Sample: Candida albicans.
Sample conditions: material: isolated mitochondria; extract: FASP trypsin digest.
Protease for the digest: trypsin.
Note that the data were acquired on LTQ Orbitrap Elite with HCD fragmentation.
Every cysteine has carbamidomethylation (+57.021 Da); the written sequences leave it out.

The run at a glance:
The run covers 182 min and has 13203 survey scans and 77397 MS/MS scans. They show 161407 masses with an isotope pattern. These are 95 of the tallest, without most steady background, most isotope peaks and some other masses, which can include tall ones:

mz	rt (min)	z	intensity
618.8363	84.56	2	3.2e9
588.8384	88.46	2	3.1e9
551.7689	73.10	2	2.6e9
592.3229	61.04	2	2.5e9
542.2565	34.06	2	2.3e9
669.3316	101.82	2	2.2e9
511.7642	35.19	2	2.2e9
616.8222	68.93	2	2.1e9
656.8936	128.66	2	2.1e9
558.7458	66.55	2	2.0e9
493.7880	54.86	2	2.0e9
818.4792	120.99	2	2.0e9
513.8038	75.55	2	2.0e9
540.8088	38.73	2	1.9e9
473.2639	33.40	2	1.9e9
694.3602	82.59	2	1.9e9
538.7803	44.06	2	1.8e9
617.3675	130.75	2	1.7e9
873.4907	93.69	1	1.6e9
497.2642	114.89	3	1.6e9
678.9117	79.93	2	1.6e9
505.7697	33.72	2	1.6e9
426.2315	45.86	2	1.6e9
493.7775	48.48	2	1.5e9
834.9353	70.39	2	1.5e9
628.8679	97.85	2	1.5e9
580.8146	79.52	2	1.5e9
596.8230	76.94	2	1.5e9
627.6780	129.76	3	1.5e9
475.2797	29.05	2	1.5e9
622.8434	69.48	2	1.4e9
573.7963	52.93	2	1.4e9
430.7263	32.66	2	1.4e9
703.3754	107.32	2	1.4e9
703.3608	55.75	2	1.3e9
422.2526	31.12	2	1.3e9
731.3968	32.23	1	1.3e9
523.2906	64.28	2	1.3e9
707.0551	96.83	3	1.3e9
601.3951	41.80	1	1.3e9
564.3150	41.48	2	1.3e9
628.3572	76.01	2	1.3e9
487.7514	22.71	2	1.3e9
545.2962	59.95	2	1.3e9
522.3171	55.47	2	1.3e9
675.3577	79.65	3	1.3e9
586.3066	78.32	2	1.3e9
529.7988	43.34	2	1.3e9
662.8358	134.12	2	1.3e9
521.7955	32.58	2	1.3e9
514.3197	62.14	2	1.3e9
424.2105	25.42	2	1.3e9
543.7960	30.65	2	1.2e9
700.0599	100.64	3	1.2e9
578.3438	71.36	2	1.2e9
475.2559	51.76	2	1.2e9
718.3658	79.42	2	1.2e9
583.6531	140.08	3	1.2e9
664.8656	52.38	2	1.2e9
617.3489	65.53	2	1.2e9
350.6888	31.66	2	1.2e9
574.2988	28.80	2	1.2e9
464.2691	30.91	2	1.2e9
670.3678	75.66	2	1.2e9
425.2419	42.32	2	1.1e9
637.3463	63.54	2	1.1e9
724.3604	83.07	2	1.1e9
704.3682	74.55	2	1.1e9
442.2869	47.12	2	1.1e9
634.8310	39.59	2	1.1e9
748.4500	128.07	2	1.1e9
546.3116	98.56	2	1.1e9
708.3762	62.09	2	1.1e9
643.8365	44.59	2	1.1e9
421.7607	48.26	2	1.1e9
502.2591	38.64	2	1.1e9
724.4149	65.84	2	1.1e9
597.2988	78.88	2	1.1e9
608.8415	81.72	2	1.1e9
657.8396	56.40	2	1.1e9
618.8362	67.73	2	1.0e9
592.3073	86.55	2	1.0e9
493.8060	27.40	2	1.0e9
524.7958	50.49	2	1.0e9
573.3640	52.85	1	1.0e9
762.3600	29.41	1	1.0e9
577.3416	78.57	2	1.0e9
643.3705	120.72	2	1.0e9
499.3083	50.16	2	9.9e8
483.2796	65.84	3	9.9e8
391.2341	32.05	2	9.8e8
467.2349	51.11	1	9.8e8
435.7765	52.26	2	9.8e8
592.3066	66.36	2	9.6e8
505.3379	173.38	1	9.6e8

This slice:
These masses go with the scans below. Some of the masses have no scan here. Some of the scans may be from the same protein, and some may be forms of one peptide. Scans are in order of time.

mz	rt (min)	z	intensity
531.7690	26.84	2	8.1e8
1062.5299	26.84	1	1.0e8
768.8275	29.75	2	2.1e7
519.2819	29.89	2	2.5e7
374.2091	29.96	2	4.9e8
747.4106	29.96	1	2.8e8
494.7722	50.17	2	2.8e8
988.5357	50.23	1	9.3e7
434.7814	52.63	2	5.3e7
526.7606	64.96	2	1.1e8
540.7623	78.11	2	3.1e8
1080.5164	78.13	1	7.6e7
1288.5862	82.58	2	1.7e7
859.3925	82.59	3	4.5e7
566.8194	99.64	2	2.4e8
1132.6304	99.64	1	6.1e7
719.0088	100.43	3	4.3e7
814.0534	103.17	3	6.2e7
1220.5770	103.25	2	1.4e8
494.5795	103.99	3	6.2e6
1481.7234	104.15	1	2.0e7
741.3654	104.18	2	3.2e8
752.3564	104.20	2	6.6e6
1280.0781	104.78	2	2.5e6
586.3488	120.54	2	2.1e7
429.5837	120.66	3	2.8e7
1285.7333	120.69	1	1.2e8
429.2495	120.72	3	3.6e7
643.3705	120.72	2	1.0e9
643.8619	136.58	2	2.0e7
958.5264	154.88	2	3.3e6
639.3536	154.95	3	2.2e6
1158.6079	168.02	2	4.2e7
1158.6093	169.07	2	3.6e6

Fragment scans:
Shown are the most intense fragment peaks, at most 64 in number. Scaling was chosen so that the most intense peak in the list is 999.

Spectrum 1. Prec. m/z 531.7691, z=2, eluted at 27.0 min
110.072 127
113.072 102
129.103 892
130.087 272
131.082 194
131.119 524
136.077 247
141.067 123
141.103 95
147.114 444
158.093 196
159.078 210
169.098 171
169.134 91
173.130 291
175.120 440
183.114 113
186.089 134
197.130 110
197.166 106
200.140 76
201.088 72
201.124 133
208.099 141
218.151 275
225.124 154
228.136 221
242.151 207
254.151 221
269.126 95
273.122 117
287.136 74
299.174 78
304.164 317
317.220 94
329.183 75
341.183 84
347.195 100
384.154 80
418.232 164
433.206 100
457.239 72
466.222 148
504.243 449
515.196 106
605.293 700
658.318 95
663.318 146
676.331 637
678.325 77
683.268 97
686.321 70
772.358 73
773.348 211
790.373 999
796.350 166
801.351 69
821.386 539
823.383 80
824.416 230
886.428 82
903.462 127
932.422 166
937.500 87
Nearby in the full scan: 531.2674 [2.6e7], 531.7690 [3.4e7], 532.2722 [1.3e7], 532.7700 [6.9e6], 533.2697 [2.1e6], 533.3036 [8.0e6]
Labelled peaks: 129.103 y1-H2O+, 130.087 y1-NH3+, 147.114 y1+, 200.140 y2-H2O+, 201.124 y2-NH3+, 218.151 y2+, 225.124 b2-NH3+, 242.151 b2+, 269.126 internal QGT-H2O, 273.122 internal GTN, 287.136 internal QGT, 299.174 b3+, 329.183 y3-H2O+, 347.195 y3+, 418.232 y4+, 466.222 y9-H2O++, 663.318 y6+, 821.386 y8+, 932.422 y9-NH3+
Ranked matches:
* LQGTNMAEAK [99%]
From: Succinate--CoA ligase [ADP-forming] subunit beta, mitochondrial (LSC2, A0A1D8PTB5)
Looks chimeric with: ASLNATAEER (2+, m/z 531.27): 159.078 b2+, 175.120 y1+, 304.164 y2+, 433.206 y3+, 504.243 y4+, 605.293 y5+, 676.331 y6+, 790.373 y7+, 903.462 y8+

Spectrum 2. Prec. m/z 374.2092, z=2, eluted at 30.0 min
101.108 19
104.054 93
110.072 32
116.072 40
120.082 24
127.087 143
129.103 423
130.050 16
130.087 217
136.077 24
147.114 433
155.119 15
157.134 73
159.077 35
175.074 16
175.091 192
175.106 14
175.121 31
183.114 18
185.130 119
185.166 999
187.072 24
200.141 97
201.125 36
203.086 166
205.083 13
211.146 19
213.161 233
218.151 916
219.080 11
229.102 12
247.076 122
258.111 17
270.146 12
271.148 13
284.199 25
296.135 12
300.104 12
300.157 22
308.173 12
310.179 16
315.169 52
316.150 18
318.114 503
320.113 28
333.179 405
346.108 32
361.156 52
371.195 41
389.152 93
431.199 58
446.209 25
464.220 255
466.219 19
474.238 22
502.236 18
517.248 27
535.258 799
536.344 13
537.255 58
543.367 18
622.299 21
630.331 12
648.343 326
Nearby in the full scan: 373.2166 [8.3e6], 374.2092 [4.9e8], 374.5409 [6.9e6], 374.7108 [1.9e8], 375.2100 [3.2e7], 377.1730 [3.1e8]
Labelled peaks: 101.108 K immonium, 104.054 M immonium, 129.103 y1-H2O+, 130.087 y1-NH3+, 147.114 y1+, 157.134 internal LA-CO, 159.077 internal DA-CO, 175.091 internal AM-CO, 185.130 internal LA, 185.166 a2+, 187.072 internal DA, 200.141 y2-H2O+, 201.125 y2-NH3+, 203.086 internal AM, 213.161 b2+, 218.151 y2+, 219.080 internal MD-CO, 247.076 internal MD, 284.199 b3+, 315.169 y3-H2O+, 316.150 y3-NH3+, 318.114 internal AMD, 333.179 y3+, 389.152 internal AMDA, 431.199 internal LAMD, 446.209 y4-H2O+, 464.220 y4+, 517.248 y5-H2O+, 535.258 y5+, 630.331 y6-H2O+, 648.343 y6+
Ranked matches:
* VLAMDAK [99%]
From: Succinate--CoA ligase [ADP-forming] subunit beta, mitochondrial (LSC2, A0A1D8PTB5)

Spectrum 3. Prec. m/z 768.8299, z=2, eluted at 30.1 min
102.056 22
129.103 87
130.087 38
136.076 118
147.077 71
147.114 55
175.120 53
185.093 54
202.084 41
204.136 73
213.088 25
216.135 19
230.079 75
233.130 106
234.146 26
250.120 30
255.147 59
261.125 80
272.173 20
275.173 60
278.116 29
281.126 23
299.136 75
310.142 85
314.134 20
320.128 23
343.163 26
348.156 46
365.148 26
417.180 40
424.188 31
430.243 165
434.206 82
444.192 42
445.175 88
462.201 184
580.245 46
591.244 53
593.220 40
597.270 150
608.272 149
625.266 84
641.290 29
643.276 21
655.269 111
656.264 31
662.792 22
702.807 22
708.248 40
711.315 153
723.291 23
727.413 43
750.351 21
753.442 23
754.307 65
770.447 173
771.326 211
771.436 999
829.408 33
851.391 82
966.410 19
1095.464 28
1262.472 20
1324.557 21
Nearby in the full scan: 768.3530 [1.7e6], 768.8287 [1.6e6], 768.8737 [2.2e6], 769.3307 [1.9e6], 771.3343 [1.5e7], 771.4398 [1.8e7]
Labelled peaks: 102.056 E immonium, 129.103 y1-H2O+, 130.087 y1-NH3+, 147.114 y1+, 185.093 a2+, 204.136 y2+, 213.088 b2+, 275.173 y3+, 314.134 b3+, 424.188 b4-H2O+, 662.792 y12++, 702.807 y13-NH3++, 708.248 b6+, 711.315 y13++, 829.408 y8+, 966.410 y9+, 1095.464 y10+, 1262.472 b11+, 1324.557 y12+
Ranked matches:
* DPTQEDPQEAEAGK with a sodium ion in place of a proton (+21.982 Da); the site is not settled [40%]
From: Succinate--CoA ligase [ADP-forming] subunit beta, mitochondrial (LSC2, A0A1D8PTB5), if the peptide is right

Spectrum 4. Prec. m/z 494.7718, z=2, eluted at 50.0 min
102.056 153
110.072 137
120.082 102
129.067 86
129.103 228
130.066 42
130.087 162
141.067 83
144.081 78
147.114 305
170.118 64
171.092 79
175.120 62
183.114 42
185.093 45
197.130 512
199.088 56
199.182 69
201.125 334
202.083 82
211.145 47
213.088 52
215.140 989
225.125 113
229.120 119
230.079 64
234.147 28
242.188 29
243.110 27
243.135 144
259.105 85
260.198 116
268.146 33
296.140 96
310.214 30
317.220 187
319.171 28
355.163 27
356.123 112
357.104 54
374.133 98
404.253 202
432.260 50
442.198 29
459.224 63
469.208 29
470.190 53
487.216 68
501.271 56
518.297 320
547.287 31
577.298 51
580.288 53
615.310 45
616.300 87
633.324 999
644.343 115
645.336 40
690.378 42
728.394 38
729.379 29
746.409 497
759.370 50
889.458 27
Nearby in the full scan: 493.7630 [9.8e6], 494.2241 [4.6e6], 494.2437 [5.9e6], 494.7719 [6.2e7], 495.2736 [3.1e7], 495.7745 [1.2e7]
Labelled peaks: 102.056 a1+, 129.103 y1-H2O+, 130.087 y1-NH3+, 147.114 y1+, 201.125 internal ID-CO, 202.083 internal NS, 215.140 a2+, 225.125 b2-H2O+, 229.120 internal ID, 230.079 internal DN, 242.188 y2-H2O+, 243.135 b2+, 259.105 internal NSG, 260.198 y2+, 317.220 y3+, 374.133 internal DNSG, 404.253 y4+, 501.271 y5-NH3+, 518.297 y5+, 615.310 y6-H2O+, 616.300 y6-NH3+, 633.324 y6+, 728.394 y7-H2O+, 729.379 y7-NH3+, 746.409 y7+
Ranked matches:
* ELIDNSGLK [99%]
From: Succinate--CoA ligase [ADP-forming] subunit beta, mitochondrial (LSC2, A0A1D8PTB5)

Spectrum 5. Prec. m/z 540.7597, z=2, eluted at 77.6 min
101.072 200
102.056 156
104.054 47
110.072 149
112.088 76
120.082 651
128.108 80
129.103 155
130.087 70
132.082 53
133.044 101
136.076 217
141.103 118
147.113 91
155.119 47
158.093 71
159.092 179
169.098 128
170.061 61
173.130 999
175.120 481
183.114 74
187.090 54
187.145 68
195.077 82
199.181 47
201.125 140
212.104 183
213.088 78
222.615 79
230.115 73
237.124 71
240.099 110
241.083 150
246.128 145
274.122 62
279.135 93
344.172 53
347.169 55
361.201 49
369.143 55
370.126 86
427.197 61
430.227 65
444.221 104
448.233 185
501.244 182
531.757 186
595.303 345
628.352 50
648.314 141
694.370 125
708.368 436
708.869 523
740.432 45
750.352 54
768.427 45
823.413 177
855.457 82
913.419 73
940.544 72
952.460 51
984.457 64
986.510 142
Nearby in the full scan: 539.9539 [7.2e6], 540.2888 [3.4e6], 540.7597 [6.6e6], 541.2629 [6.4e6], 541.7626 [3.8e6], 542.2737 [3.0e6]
Labelled peaks: 101.072 a1+, 102.056 E immonium, 112.088 R-NH3 immonium, 120.082 F immonium, 158.093 y1-NH3+, 159.092 W immonium, 175.120 y1+, 230.115 a2+, 240.099 b2-H2O+, 241.083 b2-NH3+, 344.172 y2-NH3+, 361.201 y2+, 369.143 b3-H2O+, 370.126 b3-NH3+, 430.227 y3-H2O+, 448.233 y3+, 531.757 precursor-H2O++, 595.303 y4+, 694.370 y5+, 823.413 y6+, 952.460 y7+
Ranked matches:
* QEEVFSWR [99%]
From: Succinate--CoA ligase [ADP-forming] subunit beta, mitochondrial (LSC2, A0A1D8PTB5)
Looks chimeric with: TVCLRPAGIFGPGDR (3+, m/z 539.29): 201.125 b2+, 347.169 y3+, 444.221 y4+, 501.244 y5+, 648.314 y6+, 855.457 b8+, 986.510 y10+

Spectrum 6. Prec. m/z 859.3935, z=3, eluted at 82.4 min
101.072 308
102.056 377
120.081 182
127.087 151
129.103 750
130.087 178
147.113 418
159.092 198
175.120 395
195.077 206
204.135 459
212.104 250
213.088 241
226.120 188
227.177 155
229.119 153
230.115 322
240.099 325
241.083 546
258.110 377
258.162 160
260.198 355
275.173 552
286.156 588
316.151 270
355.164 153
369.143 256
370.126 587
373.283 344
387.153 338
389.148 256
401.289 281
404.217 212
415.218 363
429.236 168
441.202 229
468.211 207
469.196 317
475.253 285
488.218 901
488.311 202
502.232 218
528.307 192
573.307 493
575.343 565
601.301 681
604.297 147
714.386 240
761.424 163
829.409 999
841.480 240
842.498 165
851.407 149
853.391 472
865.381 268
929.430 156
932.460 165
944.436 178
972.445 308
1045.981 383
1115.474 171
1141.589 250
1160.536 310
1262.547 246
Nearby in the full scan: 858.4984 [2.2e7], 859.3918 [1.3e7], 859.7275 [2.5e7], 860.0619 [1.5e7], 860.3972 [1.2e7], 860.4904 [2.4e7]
Labelled peaks: 101.072 a1+, 102.056 E immonium, 120.081 F immonium, 129.103 y1-H2O+, 130.087 y1-NH3+, 147.113 y1+, 159.092 W immonium, 204.135 y2+, 213.088 internal DP, 226.120 internal PQ, 229.119 internal EV, 230.115 a2+, 240.099 b2-H2O+, 241.083 b2-NH3+, 258.110 b2+, 275.173 y3+, 355.164 internal PQE, 369.143 b3-H2O+, 370.126 b3-NH3+, 387.153 b3+, 404.217 y4+, 468.211 b4-H2O+, 469.196 b4-NH3+, 475.253 y5+, 604.297 y6+, 829.409 y8+, 853.391 precursor-H2O+++, 865.381 b14-H2O++, 944.436 y9+, 972.445 y17++, 1045.981 y18++
Ranked matches:
* QEEVFSWRDPTQEDPQEAEAGK [99%]
From: Succinate--CoA ligase [ADP-forming] subunit beta, mitochondrial (LSC2, A0A1D8PTB5)

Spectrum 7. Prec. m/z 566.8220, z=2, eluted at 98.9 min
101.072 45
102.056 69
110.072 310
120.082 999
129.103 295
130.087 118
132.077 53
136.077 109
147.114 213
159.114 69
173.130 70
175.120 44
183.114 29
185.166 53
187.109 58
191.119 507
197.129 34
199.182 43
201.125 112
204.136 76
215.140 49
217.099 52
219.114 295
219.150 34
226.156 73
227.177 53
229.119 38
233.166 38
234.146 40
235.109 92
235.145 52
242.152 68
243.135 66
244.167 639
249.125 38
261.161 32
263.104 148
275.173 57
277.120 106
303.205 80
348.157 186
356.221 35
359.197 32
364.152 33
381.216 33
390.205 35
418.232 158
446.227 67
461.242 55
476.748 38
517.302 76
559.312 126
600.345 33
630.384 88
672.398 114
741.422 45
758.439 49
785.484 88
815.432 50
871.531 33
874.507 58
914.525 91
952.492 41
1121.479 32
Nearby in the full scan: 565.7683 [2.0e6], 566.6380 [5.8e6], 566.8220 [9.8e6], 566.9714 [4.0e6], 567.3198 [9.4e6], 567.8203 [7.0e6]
Labelled peaks: 102.056 E immonium, 120.082 F immonium, 129.103 y1-H2O+, 130.087 y1-NH3+, 147.114 y1+, 173.130 internal LS-CO, 183.114 internal LS-H2O, 191.119 a2+, 199.182 internal LI-CO, 201.125 internal LS, 215.140 internal EL-CO, 219.114 b2+, 226.156 y2-H2O+, 227.177 internal LI, 243.135 internal EL, 244.167 y2+, 249.125 internal FE-CO, 277.120 internal FE, 348.157 b3+, 356.221 internal ELI, 359.197 y3+, 390.205 internal FEL, 446.227 y4+, 461.242 b4+, 559.312 y5+, 672.398 y6+, 785.484 y7+, 914.525 y8+
Ranked matches:
* AFELILSDPK [90%]
From: Succinate--CoA ligase [ADP-forming] subunit beta, mitochondrial (LSC2, A0A1D8PTB5)

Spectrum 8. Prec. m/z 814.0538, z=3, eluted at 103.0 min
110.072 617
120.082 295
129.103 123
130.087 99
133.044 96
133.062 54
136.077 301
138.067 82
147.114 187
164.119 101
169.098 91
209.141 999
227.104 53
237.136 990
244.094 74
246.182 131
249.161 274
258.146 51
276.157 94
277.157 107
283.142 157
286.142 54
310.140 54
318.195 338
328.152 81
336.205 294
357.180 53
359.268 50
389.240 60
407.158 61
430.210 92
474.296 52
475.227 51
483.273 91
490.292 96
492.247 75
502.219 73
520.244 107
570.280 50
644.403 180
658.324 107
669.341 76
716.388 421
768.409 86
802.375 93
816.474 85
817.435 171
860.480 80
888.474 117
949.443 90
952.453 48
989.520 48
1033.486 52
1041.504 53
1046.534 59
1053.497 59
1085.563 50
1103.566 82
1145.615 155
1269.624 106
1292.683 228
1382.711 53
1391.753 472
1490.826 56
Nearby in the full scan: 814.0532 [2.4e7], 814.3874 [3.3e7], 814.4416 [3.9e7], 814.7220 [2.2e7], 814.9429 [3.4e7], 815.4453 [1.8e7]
Labelled peaks: 120.082 F immonium, 129.103 y1-H2O+, 130.087 y1-NH3+, 133.044 C(cam) immonium, 136.077 Y immonium, 147.114 y1+, 237.136 y4-NH3++, 244.094 internal GGE, 249.161 a2+, 258.146 y2-H2O+, 276.157 y2+, 277.157 b2+, 283.142 internal PAN, 310.140 internal TPE-H2O, 328.152 internal TPE, 389.240 y3+, 407.158 internal YGGE, 430.210 internal PANF, 490.292 y4+, 492.247 a5+, 520.244 b5+, 570.280 internal PETIE, 658.324 internal PANFLD, 716.388 y6+, 802.375 b8+, 817.435 y7+, 888.474 y8+, 949.443 b9+, 952.453 y18-NH3++, 989.520 y9+, 1046.534 y10+, 1085.563 y11-H2O+, 1103.566 y11+
Ranked matches:
* LYGGEPANFLDCGGTATPETIEK [99%]
From: Succinate--CoA ligase [ADP-forming] subunit beta, mitochondrial (LSC2, A0A1D8PTB5)
Looks chimeric with: HVVFGEVTDGLDIVK (2+, m/z 814.44): 246.182 y2+, 336.205 b3+, 359.268 y3+, 474.296 y4+, 483.273 b4+, 644.403 y6+, 669.341 b6+, 768.409 b7+, 860.480 y8+, 1041.504 b10+, 1145.615 y11+, 1269.624 b12+, 1292.683 y12+, 1382.711 b13+, 1391.753 y13+, 1490.826 y14+

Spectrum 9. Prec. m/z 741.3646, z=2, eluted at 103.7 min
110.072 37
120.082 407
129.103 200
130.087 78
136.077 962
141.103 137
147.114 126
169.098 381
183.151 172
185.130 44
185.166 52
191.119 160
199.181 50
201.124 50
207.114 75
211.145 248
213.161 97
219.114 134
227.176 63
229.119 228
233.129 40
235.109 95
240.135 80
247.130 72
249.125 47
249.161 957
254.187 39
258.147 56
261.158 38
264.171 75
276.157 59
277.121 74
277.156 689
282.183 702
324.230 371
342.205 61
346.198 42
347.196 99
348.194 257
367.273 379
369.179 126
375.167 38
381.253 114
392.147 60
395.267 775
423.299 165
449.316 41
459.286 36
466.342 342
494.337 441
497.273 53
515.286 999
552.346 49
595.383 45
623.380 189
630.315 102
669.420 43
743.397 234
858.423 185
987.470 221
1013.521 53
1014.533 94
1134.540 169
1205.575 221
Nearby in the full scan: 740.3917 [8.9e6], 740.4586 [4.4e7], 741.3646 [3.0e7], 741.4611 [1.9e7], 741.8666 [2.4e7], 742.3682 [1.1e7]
Labelled peaks: 120.082 F immonium, 129.103 y1-H2O+, 130.087 y1-NH3+, 136.077 Y immonium, 141.103 internal PA-CO, 147.114 y1+, 169.098 internal PA, 191.119 internal AF-CO, 201.124 internal DL-CO, 207.114 internal YA-CO, 219.114 internal AF, 229.119 internal DL, 235.109 internal YA, 240.135 internal PAA, 249.125 internal FE-CO, 249.161 a2+, 258.147 y2-H2O+, 276.157 y2+, 277.121 internal FE, 277.156 b2+, 347.196 y3+, 348.194 b3+, 369.179 internal PAAE, 392.147 internal FED, 497.273 y5-H2O+, 515.286 y5+, 630.315 y6+, 743.397 y7+, 858.423 y8+, 987.470 y9+, 1134.540 y10+, 1205.575 y11+
Ranked matches:
* LYAFEDLDPAAEK [99%]
From: Succinate--CoA ligase [ADP-forming] subunit beta, mitochondrial (LSC2, A0A1D8PTB5)

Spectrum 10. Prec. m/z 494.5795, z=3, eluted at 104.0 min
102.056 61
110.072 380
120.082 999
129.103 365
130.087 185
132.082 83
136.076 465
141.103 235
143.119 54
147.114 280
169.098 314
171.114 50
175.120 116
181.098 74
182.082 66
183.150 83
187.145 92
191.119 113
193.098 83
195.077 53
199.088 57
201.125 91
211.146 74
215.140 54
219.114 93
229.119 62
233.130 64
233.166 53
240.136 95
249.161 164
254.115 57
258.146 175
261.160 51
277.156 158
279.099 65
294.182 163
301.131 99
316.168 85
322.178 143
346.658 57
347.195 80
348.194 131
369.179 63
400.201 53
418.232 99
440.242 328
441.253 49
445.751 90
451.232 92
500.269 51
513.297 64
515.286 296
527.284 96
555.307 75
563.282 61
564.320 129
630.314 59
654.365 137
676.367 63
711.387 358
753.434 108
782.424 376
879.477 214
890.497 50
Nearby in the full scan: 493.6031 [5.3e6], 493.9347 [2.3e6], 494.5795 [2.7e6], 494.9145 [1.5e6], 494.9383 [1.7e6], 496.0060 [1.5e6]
The same neutral mass as scan 9, in a different charge state and at about the same time. Shared peaks include scan 9's b2+, b3+, y1+, y3+, y5+ and y6+.
Labelled peaks: 102.056 E immonium, 120.082 F immonium, 129.103 y1-H2O+, 130.087 y1-NH3+, 136.076 Y immonium, 147.114 y1+, 240.136 internal PAA, 249.161 a2+, 258.146 y5++, 277.156 b2+, 347.195 y3+, 348.194 b3+, 369.179 internal PAAE, 418.232 y4+, 515.286 y5+, 630.314 y6+
Ranked matches:
* LYAFEDLDPAAEK [99%]
From: Succinate--CoA ligase [ADP-forming] subunit beta, mitochondrial (LSC2, A0A1D8PTB5)
Looks chimeric with: NPTIYHVVNFFK (3+, m/z 493.60): 294.182 y2+, 441.253 y3+, 654.365 y5+, 753.434 y6+, 890.497 y7+

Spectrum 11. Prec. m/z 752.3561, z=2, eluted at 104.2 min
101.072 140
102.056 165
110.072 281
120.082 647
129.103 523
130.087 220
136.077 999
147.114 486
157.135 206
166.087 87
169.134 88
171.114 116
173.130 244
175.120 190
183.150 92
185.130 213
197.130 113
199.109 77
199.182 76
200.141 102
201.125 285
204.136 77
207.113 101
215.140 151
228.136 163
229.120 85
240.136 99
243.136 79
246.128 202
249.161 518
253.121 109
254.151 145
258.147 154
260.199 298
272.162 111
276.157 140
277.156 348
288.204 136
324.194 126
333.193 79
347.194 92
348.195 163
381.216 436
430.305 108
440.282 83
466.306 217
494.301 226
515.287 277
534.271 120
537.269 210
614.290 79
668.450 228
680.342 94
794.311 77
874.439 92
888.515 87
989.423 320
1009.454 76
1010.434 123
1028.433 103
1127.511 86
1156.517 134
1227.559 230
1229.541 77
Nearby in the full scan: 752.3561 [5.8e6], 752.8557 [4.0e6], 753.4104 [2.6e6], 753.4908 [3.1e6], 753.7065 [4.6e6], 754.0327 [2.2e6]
Against scan 10, the neutral mass is about 21.98 Da heavier. The peaks in common include scan 10's b2+, b3+, y1+, y3+ and y5+.
Labelled peaks: 102.056 E immonium, 120.082 F immonium, 129.103 y1-H2O+, 130.087 y1-NH3+, 136.077 Y immonium, 147.114 y1+, 201.125 internal DL-CO, 229.120 internal DL, 240.136 internal PAA, 249.161 a2+, 258.147 y2-H2O+, 276.157 y2+, 277.156 b2+, 347.194 y3+, 348.195 b3+, 515.287 y5+, 614.290 y11++, 989.423 b8+, 1009.454 y9+, 1156.517 y10+, 1227.559 y11+
Ranked matches:
* LYAFEDLDPAAEK with a sodium ion in place of a proton (+21.982 Da) (unlocalised) [90%]
From: Succinate--CoA ligase [ADP-forming] subunit beta, mitochondrial (LSC2, A0A1D8PTB5)

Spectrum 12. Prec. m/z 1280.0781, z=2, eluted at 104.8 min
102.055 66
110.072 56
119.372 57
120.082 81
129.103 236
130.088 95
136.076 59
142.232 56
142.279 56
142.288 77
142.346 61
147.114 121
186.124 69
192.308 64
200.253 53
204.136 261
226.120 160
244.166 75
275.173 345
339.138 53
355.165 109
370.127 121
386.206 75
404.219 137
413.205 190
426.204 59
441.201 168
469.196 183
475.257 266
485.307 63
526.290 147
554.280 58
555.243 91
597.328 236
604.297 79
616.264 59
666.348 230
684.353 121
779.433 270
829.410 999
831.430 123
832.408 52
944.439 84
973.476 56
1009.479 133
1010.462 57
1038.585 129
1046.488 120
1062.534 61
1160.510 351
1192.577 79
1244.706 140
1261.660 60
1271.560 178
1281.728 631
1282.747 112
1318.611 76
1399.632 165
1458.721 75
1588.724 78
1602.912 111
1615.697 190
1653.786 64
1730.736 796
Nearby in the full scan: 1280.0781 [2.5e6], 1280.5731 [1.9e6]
Against scan 6, the neutral mass is about 17.02 Da lighter. The peaks in common include scan 6's y1+, y2+, y3+, y4+, y5+, y6+, y8+ and y9+. Shifted by that mass: that scan's b3+ to 370.127.
Labelled peaks: 102.055 E immonium, 120.082 F immonium, 129.103 y1-H2O+, 130.088 y1-NH3+, 147.114 y1+, 186.124 y2-H2O+, 204.136 y2+, 226.120 internal PQ, 275.173 y3+, 355.165 internal PQE, 370.127 b3+, 386.206 y4-H2O+, 404.219 y4+, 441.201 a4+, 469.196 b4+, 475.257 y5+, 555.243 internal PQEAE, 604.297 y6+, 616.264 b5+, 829.410 y8+, 944.439 y9+, 1160.510 b9+, 1271.560 precursor-NH3++, 1399.632 y13+, 1615.697 b13+, 1730.736 b14+
Ranked matches:
* [-17.0265]-QEEVFSWRDPTQEDPQEAEAGK [99%]
From: Succinate--CoA ligase [ADP-forming] subunit beta, mitochondrial (LSC2, A0A1D8PTB5)

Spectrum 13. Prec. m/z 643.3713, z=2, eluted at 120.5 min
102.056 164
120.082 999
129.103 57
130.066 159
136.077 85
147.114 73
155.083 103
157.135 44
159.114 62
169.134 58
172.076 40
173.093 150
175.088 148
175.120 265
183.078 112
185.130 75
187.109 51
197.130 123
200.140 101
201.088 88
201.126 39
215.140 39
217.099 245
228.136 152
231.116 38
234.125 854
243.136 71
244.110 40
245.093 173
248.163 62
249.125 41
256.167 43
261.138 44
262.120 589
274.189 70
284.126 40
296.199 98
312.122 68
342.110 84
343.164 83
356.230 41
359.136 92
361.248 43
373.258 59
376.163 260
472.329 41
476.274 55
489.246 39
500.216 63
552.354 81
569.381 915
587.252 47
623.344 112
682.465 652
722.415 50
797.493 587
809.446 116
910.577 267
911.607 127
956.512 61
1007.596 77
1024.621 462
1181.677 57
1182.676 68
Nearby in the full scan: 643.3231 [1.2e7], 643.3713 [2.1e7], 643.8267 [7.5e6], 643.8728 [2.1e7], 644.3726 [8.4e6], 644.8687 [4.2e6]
Labelled peaks: 120.082 F immonium, 169.134 internal PV-CO, 175.120 y1+, 197.130 internal PV, 200.140 internal NL-CO, 228.136 internal NL, 234.125 a2+, 244.110 b2-H2O+, 245.093 b2-NH3+, 262.120 b2+, 274.189 y2+, 296.199 internal PVV, 343.164 internal NLD, 356.230 y3-NH3+, 359.136 b3-NH3+, 373.258 y3+, 376.163 b3+, 472.329 y4+, 489.246 b4+, 552.354 y5-NH3+, 569.381 y5+, 587.252 b5-NH3+, 682.465 y6+, 797.493 y7+, 910.577 y8+, 1007.596 y9-NH3+, 1024.621 y9+
Ranked matches:
* NFNLDIPVVVR [99%]
From: Succinate--CoA ligase [ADP-forming] subunit beta, mitochondrial (LSC2, A0A1D8PTB5)

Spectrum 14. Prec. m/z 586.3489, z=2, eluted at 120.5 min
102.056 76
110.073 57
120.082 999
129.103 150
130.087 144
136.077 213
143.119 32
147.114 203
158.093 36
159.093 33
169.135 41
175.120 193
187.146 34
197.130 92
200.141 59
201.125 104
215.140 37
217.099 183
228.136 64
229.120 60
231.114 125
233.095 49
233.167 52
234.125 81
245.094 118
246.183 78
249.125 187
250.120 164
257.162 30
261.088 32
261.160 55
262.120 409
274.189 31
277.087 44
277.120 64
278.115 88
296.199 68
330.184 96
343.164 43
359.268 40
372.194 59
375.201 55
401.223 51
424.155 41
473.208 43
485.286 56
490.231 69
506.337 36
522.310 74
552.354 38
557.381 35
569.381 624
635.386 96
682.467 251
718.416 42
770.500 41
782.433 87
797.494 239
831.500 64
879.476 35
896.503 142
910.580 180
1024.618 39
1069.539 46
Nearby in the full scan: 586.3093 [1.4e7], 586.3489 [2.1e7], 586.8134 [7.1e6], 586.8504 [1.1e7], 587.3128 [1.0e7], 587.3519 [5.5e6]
Compared with scan 13, the neutral mass is about 114.04 Da lighter. Shared peaks include scan 13's y1+, y2+, y5+, y6+, y7+, y8+ and y9+. Shifted by that mass: scan 13's b3+ to 262.120 (b2+ here), b4+ to 375.201 (b3+ here).
Labelled peaks: 120.082 F immonium, 158.093 y1-NH3+, 169.135 internal PV-CO, 175.120 y1+, 197.130 internal PV, 200.141 internal NL-CO, 201.125 internal LD-CO, 228.136 internal NL, 229.120 internal LD, 234.125 a2+, 245.094 b2-NH3+, 257.162 y2-NH3+, 262.120 b2+, 274.189 y2+, 296.199 internal PVV, 343.164 internal NLD, 375.201 b3+, 473.208 b4-NH3+, 490.231 b4+, 552.354 y5-NH3+, 569.381 y5+, 682.467 y6+, 797.494 y7+, 910.580 y8+, 1024.618 y9+
Ranked matches:
* FNLDIPVVVR [99%]
From: Succinate--CoA ligase [ADP-forming] subunit beta, mitochondrial (LSC2, A0A1D8PTB5)

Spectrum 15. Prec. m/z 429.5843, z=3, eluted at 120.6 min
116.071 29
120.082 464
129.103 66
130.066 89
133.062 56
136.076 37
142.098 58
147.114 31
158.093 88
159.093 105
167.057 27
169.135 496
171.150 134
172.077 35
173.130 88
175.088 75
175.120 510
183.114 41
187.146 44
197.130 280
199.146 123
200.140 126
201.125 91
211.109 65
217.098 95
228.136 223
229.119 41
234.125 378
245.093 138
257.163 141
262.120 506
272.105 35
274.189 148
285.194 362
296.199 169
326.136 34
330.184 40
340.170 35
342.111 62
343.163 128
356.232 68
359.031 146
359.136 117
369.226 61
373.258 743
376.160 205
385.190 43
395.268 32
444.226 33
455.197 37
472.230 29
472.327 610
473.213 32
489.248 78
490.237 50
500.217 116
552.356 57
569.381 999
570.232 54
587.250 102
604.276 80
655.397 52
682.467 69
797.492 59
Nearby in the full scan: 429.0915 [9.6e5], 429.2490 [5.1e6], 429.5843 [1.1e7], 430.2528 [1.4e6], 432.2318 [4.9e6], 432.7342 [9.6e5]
Labelled peaks: 120.082 F immonium, 158.093 y1-NH3+, 169.135 internal PV-CO, 171.150 internal VV-CO, 175.120 y1+, 197.130 internal PV, 199.146 internal VV, 200.140 internal NL-CO, 201.125 internal LD-CO, 228.136 internal NL, 229.119 internal LD, 234.125 a2+, 245.093 b2-NH3+, 257.163 y2-NH3+, 262.120 b2+, 274.189 y2+, 285.194 y5++, 296.199 internal PVV, 343.163 internal NLD, 356.232 y3-NH3+, 359.136 b3-NH3+, 373.258 y3+, 376.160 b3+, 395.268 internal PVVV, 472.327 y4+, 489.248 b4+, 552.356 y5-NH3+, 569.381 y5+, 587.250 b5-NH3+, 604.276 b5+, 682.467 y6+, 797.492 y7+
Ranked matches:
* NFNLDIPVVVR with an M+1 precursor [99%]
From: Succinate--CoA ligase [ADP-forming] subunit beta, mitochondrial (LSC2, A0A1D8PTB5)

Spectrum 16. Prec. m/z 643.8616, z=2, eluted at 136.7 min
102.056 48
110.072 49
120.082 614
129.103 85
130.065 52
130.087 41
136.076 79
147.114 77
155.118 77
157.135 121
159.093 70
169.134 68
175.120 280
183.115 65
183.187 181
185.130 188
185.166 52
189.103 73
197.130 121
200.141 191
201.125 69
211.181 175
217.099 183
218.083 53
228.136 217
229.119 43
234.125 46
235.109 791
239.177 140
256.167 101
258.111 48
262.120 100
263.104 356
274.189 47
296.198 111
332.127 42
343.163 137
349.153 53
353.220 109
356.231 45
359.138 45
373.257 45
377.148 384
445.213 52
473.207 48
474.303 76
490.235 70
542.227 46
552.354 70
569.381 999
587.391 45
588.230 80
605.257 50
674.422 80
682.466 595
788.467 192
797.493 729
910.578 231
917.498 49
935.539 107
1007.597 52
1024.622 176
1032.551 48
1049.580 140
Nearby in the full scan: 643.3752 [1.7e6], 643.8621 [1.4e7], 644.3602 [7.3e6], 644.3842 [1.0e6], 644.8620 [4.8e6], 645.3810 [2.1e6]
Against scan 13, this peptide measures about 0.98 Da heavier. Shared peaks include scan 13's y1+, y2+, y3+, y5+, y6+, y7+, y8+ and y9+. Moved by the same mass: that scan's b2+ to 263.104, b3+ to 377.148, b4+ to 490.235.
Labelled peaks: 120.082 F immonium, 169.134 internal PV-CO, 175.120 y1+, 197.130 internal PV, 200.141 internal NL-CO, 201.125 internal LD-CO, 228.136 internal NL, 229.119 internal LD, 234.125 internal FN-CO, 235.109 a2+, 262.120 internal FN, 263.104 b2+, 274.189 y2+, 296.198 internal PVV, 343.163 internal NLD, 349.153 a3+, 356.231 y3-NH3+, 359.138 b3-H2O+, 373.257 y3+, 377.148 b3+, 473.207 b4-NH3+, 490.235 b4+, 552.354 y5-NH3+, 569.381 y5+, 588.230 b5-NH3+, 605.257 b5+, 682.466 y6+, 797.493 y7+, 910.578 y8+, 1007.597 y9-NH3+, 1024.622 y9+
Ranked matches:
* N[+0.9840]FNLDIPVVVR [98%]
From: Succinate--CoA ligase [ADP-forming] subunit beta, mitochondrial (LSC2, A0A1D8PTB5)

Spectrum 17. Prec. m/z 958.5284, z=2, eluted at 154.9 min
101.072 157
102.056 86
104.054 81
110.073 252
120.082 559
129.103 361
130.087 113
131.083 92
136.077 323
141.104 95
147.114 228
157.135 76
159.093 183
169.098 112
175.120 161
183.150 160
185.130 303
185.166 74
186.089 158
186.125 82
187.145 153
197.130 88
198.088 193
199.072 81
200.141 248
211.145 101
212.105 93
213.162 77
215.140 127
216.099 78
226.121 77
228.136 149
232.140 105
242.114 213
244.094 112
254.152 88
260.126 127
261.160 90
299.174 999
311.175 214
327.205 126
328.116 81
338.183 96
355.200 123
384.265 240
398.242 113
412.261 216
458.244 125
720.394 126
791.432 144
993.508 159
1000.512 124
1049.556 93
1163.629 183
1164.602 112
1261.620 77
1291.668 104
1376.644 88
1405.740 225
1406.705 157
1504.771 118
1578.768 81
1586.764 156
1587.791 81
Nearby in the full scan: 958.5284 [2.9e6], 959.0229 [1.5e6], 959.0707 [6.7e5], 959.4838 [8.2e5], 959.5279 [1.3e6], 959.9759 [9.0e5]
Labelled peaks: 104.054 M immonium, 129.103 y1-H2O+, 130.087 y1-NH3+, 147.114 y1+, 157.135 a2+, 185.130 b2+, 186.089 internal GAG, 299.174 b3+, 327.205 internal NIV, 384.265 a4+, 398.242 internal ANIV, 412.261 b4+, 720.394 y6+, 791.432 y7+, 993.508 y9+, 1163.629 y11+, 1291.668 y13+, 1405.740 y14+, 1504.771 y15+
Ranked matches:
* IANIVNGAGLAMATMDIIK [99%]
From: Succinate--CoA ligase [ADP-forming] subunit beta, mitochondrial (LSC2, A0A1D8PTB5)

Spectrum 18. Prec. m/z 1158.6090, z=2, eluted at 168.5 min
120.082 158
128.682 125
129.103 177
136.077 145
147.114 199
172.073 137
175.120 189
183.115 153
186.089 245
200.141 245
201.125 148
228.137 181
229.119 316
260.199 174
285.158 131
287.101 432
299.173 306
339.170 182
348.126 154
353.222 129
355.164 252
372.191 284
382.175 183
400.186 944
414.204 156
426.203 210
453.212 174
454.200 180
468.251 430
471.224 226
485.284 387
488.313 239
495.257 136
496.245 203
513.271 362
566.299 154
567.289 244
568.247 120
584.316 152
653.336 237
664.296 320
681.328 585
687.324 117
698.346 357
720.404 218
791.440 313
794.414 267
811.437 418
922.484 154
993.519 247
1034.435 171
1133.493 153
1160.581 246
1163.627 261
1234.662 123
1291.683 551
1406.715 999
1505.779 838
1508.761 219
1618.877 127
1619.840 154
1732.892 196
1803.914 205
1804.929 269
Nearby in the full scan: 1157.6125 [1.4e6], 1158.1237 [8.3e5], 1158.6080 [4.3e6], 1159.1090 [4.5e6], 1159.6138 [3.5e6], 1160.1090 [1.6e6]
Compared with scan 17, the neutral mass is about 400.16 Da heavier. Recurring here: scan 17's y1+, y6+, y7+, y9+, y11+ and y13+.
Labelled peaks: 129.103 y1-H2O+, 147.114 y1+, 172.073 internal GN, 186.089 internal AN, 200.141 internal NI-CO, 201.125 a2+, 228.137 internal NI, 229.119 b2+, 260.199 y2+, 285.158 internal GNI, 287.101 internal DGN, 299.173 internal NIA, 348.126 internal TMD, 372.191 a4+, 382.175 b4-H2O+, 400.186 b4+, 488.313 y4+, 495.257 b5-H2O+, 496.245 b5-NH3+, 513.271 b5+, 566.299 b6-H2O+, 584.316 b6+, 681.328 b7-NH3+, 698.346 b7+, 720.404 y6+, 791.440 y7+, 794.414 b8-NH3+, 811.437 b8+, 922.484 y8+, 993.519 y9+, 1163.627 y11+, 1234.662 y12+, 1291.683 y13+, 1406.715 y14+, 1505.779 y15+, 1508.761 b16-NH3+, 1618.877 y16+, 1732.892 y17+
Ranked matches:
* LDGNIANIVN[+0.9840]GAGLAMATMDIIK [99%]
From: Succinate--CoA ligase [ADP-forming] subunit beta, mitochondrial (LSC2, A0A1D8PTB5)

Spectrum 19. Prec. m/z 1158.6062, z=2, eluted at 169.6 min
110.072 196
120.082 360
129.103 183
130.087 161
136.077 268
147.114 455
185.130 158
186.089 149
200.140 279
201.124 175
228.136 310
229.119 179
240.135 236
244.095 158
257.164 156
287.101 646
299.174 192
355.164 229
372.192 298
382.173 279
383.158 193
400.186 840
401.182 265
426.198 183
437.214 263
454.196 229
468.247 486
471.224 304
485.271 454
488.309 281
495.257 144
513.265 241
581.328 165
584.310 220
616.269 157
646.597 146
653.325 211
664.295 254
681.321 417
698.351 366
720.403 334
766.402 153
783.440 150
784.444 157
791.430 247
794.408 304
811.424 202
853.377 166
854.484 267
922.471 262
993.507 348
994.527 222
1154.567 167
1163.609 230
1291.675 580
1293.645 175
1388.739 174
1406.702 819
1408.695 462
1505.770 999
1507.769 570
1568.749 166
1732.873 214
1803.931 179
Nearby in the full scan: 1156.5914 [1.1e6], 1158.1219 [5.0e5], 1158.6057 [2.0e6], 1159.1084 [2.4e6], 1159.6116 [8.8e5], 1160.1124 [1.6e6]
Same precursor as scan 18. The peaks in common include that scan's y7+, y8+, y9+, y11+, y13+, y14+, y15+ and y17+.
Labelled peaks: 129.103 y1-H2O+, 130.087 y1-NH3+, 147.114 y1+, 185.130 internal IA, 186.089 internal AN, 200.140 internal NI-CO, 201.124 a2+, 228.136 internal NI, 229.119 b2+, 244.095 internal N[+0.9840]GA, 287.101 internal DGN, 382.173 b4-H2O+, 383.158 b4-NH3+, 400.186 b4+, 485.271 a5+, 488.309 y4+, 495.257 b5-H2O+, 513.265 b5+, 584.310 b6+, 681.321 b7-NH3+, 698.351 b7+, 720.403 y6+, 783.440 a8+, 791.430 y7+, 794.408 b8-NH3+, 811.424 b8+, 922.471 y8+, 993.507 y9+, 1163.609 y11+, 1291.675 y13+, 1406.702 y14+, 1505.770 y15+, 1507.769 b16-H2O+, 1732.873 y17+, 1803.931 y18+
Ranked matches:
* LDGNIANIVN[+0.9840]GAGLAMATMDIIK [99%]
From: Succinate--CoA ligase [ADP-forming] subunit beta, mitochondrial (LSC2, A0A1D8PTB5)

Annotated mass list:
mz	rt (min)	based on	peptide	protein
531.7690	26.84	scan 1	LQGTNMAEAK	LSC2
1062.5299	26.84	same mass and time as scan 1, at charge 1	LQGTNMAEAK	LSC2
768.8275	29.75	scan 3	DPTQEDPQEAEAGK with a sodium ion in place of a proton (+21.982 Da); the site is not settled (only a guess)	LSC2, if the peptide is right
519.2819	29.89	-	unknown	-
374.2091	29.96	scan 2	VLAMDAK	LSC2
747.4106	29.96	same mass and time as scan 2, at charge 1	VLAMDAK	LSC2
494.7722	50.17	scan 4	ELIDNSGLK	LSC2
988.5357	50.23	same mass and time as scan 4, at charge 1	ELIDNSGLK	LSC2
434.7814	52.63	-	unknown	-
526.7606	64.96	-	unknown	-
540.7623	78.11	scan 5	QEEVFSWR	LSC2
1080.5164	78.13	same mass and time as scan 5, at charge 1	QEEVFSWR	LSC2
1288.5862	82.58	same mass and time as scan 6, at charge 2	QEEVFSWRDPTQEDPQEAEAGK	LSC2
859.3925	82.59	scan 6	QEEVFSWRDPTQEDPQEAEAGK	LSC2
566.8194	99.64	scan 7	AFELILSDPK	LSC2
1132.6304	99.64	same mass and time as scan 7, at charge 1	AFELILSDPK	LSC2
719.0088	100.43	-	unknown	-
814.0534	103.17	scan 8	LYGGEPANFLDCGGTATPETIEK	LSC2
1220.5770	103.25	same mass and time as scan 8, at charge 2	LYGGEPANFLDCGGTATPETIEK	LSC2
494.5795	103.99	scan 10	LYAFEDLDPAAEK	LSC2
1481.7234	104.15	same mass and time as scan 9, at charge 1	LYAFEDLDPAAEK	LSC2
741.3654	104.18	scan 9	LYAFEDLDPAAEK	LSC2
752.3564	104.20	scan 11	LYAFEDLDPAAEK and a sodium ion in place of a proton (+21.982 Da), position not fixed by the fragments	LSC2
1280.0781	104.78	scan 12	[-17.0265]-QEEVFSWRDPTQEDPQEAEAGK	LSC2
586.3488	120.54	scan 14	FNLDIPVVVR	LSC2
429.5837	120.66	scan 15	NFNLDIPVVVR with an M+1 precursor	LSC2
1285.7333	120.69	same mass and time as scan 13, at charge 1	NFNLDIPVVVR	LSC2
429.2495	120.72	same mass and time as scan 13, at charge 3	NFNLDIPVVVR	LSC2
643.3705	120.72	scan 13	NFNLDIPVVVR	LSC2
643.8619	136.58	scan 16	N[+0.9840]FNLDIPVVVR	LSC2
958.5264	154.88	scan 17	IANIVNGAGLAMATMDIIK	LSC2
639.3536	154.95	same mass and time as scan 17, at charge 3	IANIVNGAGLAMATMDIIK	LSC2
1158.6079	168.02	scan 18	LDGNIANIVN[+0.9840]GAGLAMATMDIIK	LSC2
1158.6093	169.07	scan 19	LDGNIANIVN[+0.9840]GAGLAMATMDIIK	LSC2

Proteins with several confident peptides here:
- Scans 1, 2, 4, 5, 6, 7, 8, 9, 10, 11, 12, 13, 14, 15, 16, 17, 18 and 19: 12 peptides of Succinate--CoA ligase [ADP-forming] subunit beta, mitochondrial (LSC2, A0A1D8PTB5). These scans cover residues 235-241, 252-273, 281-336 and 364-406 of its 415 residues. Scan 3 may belong here too.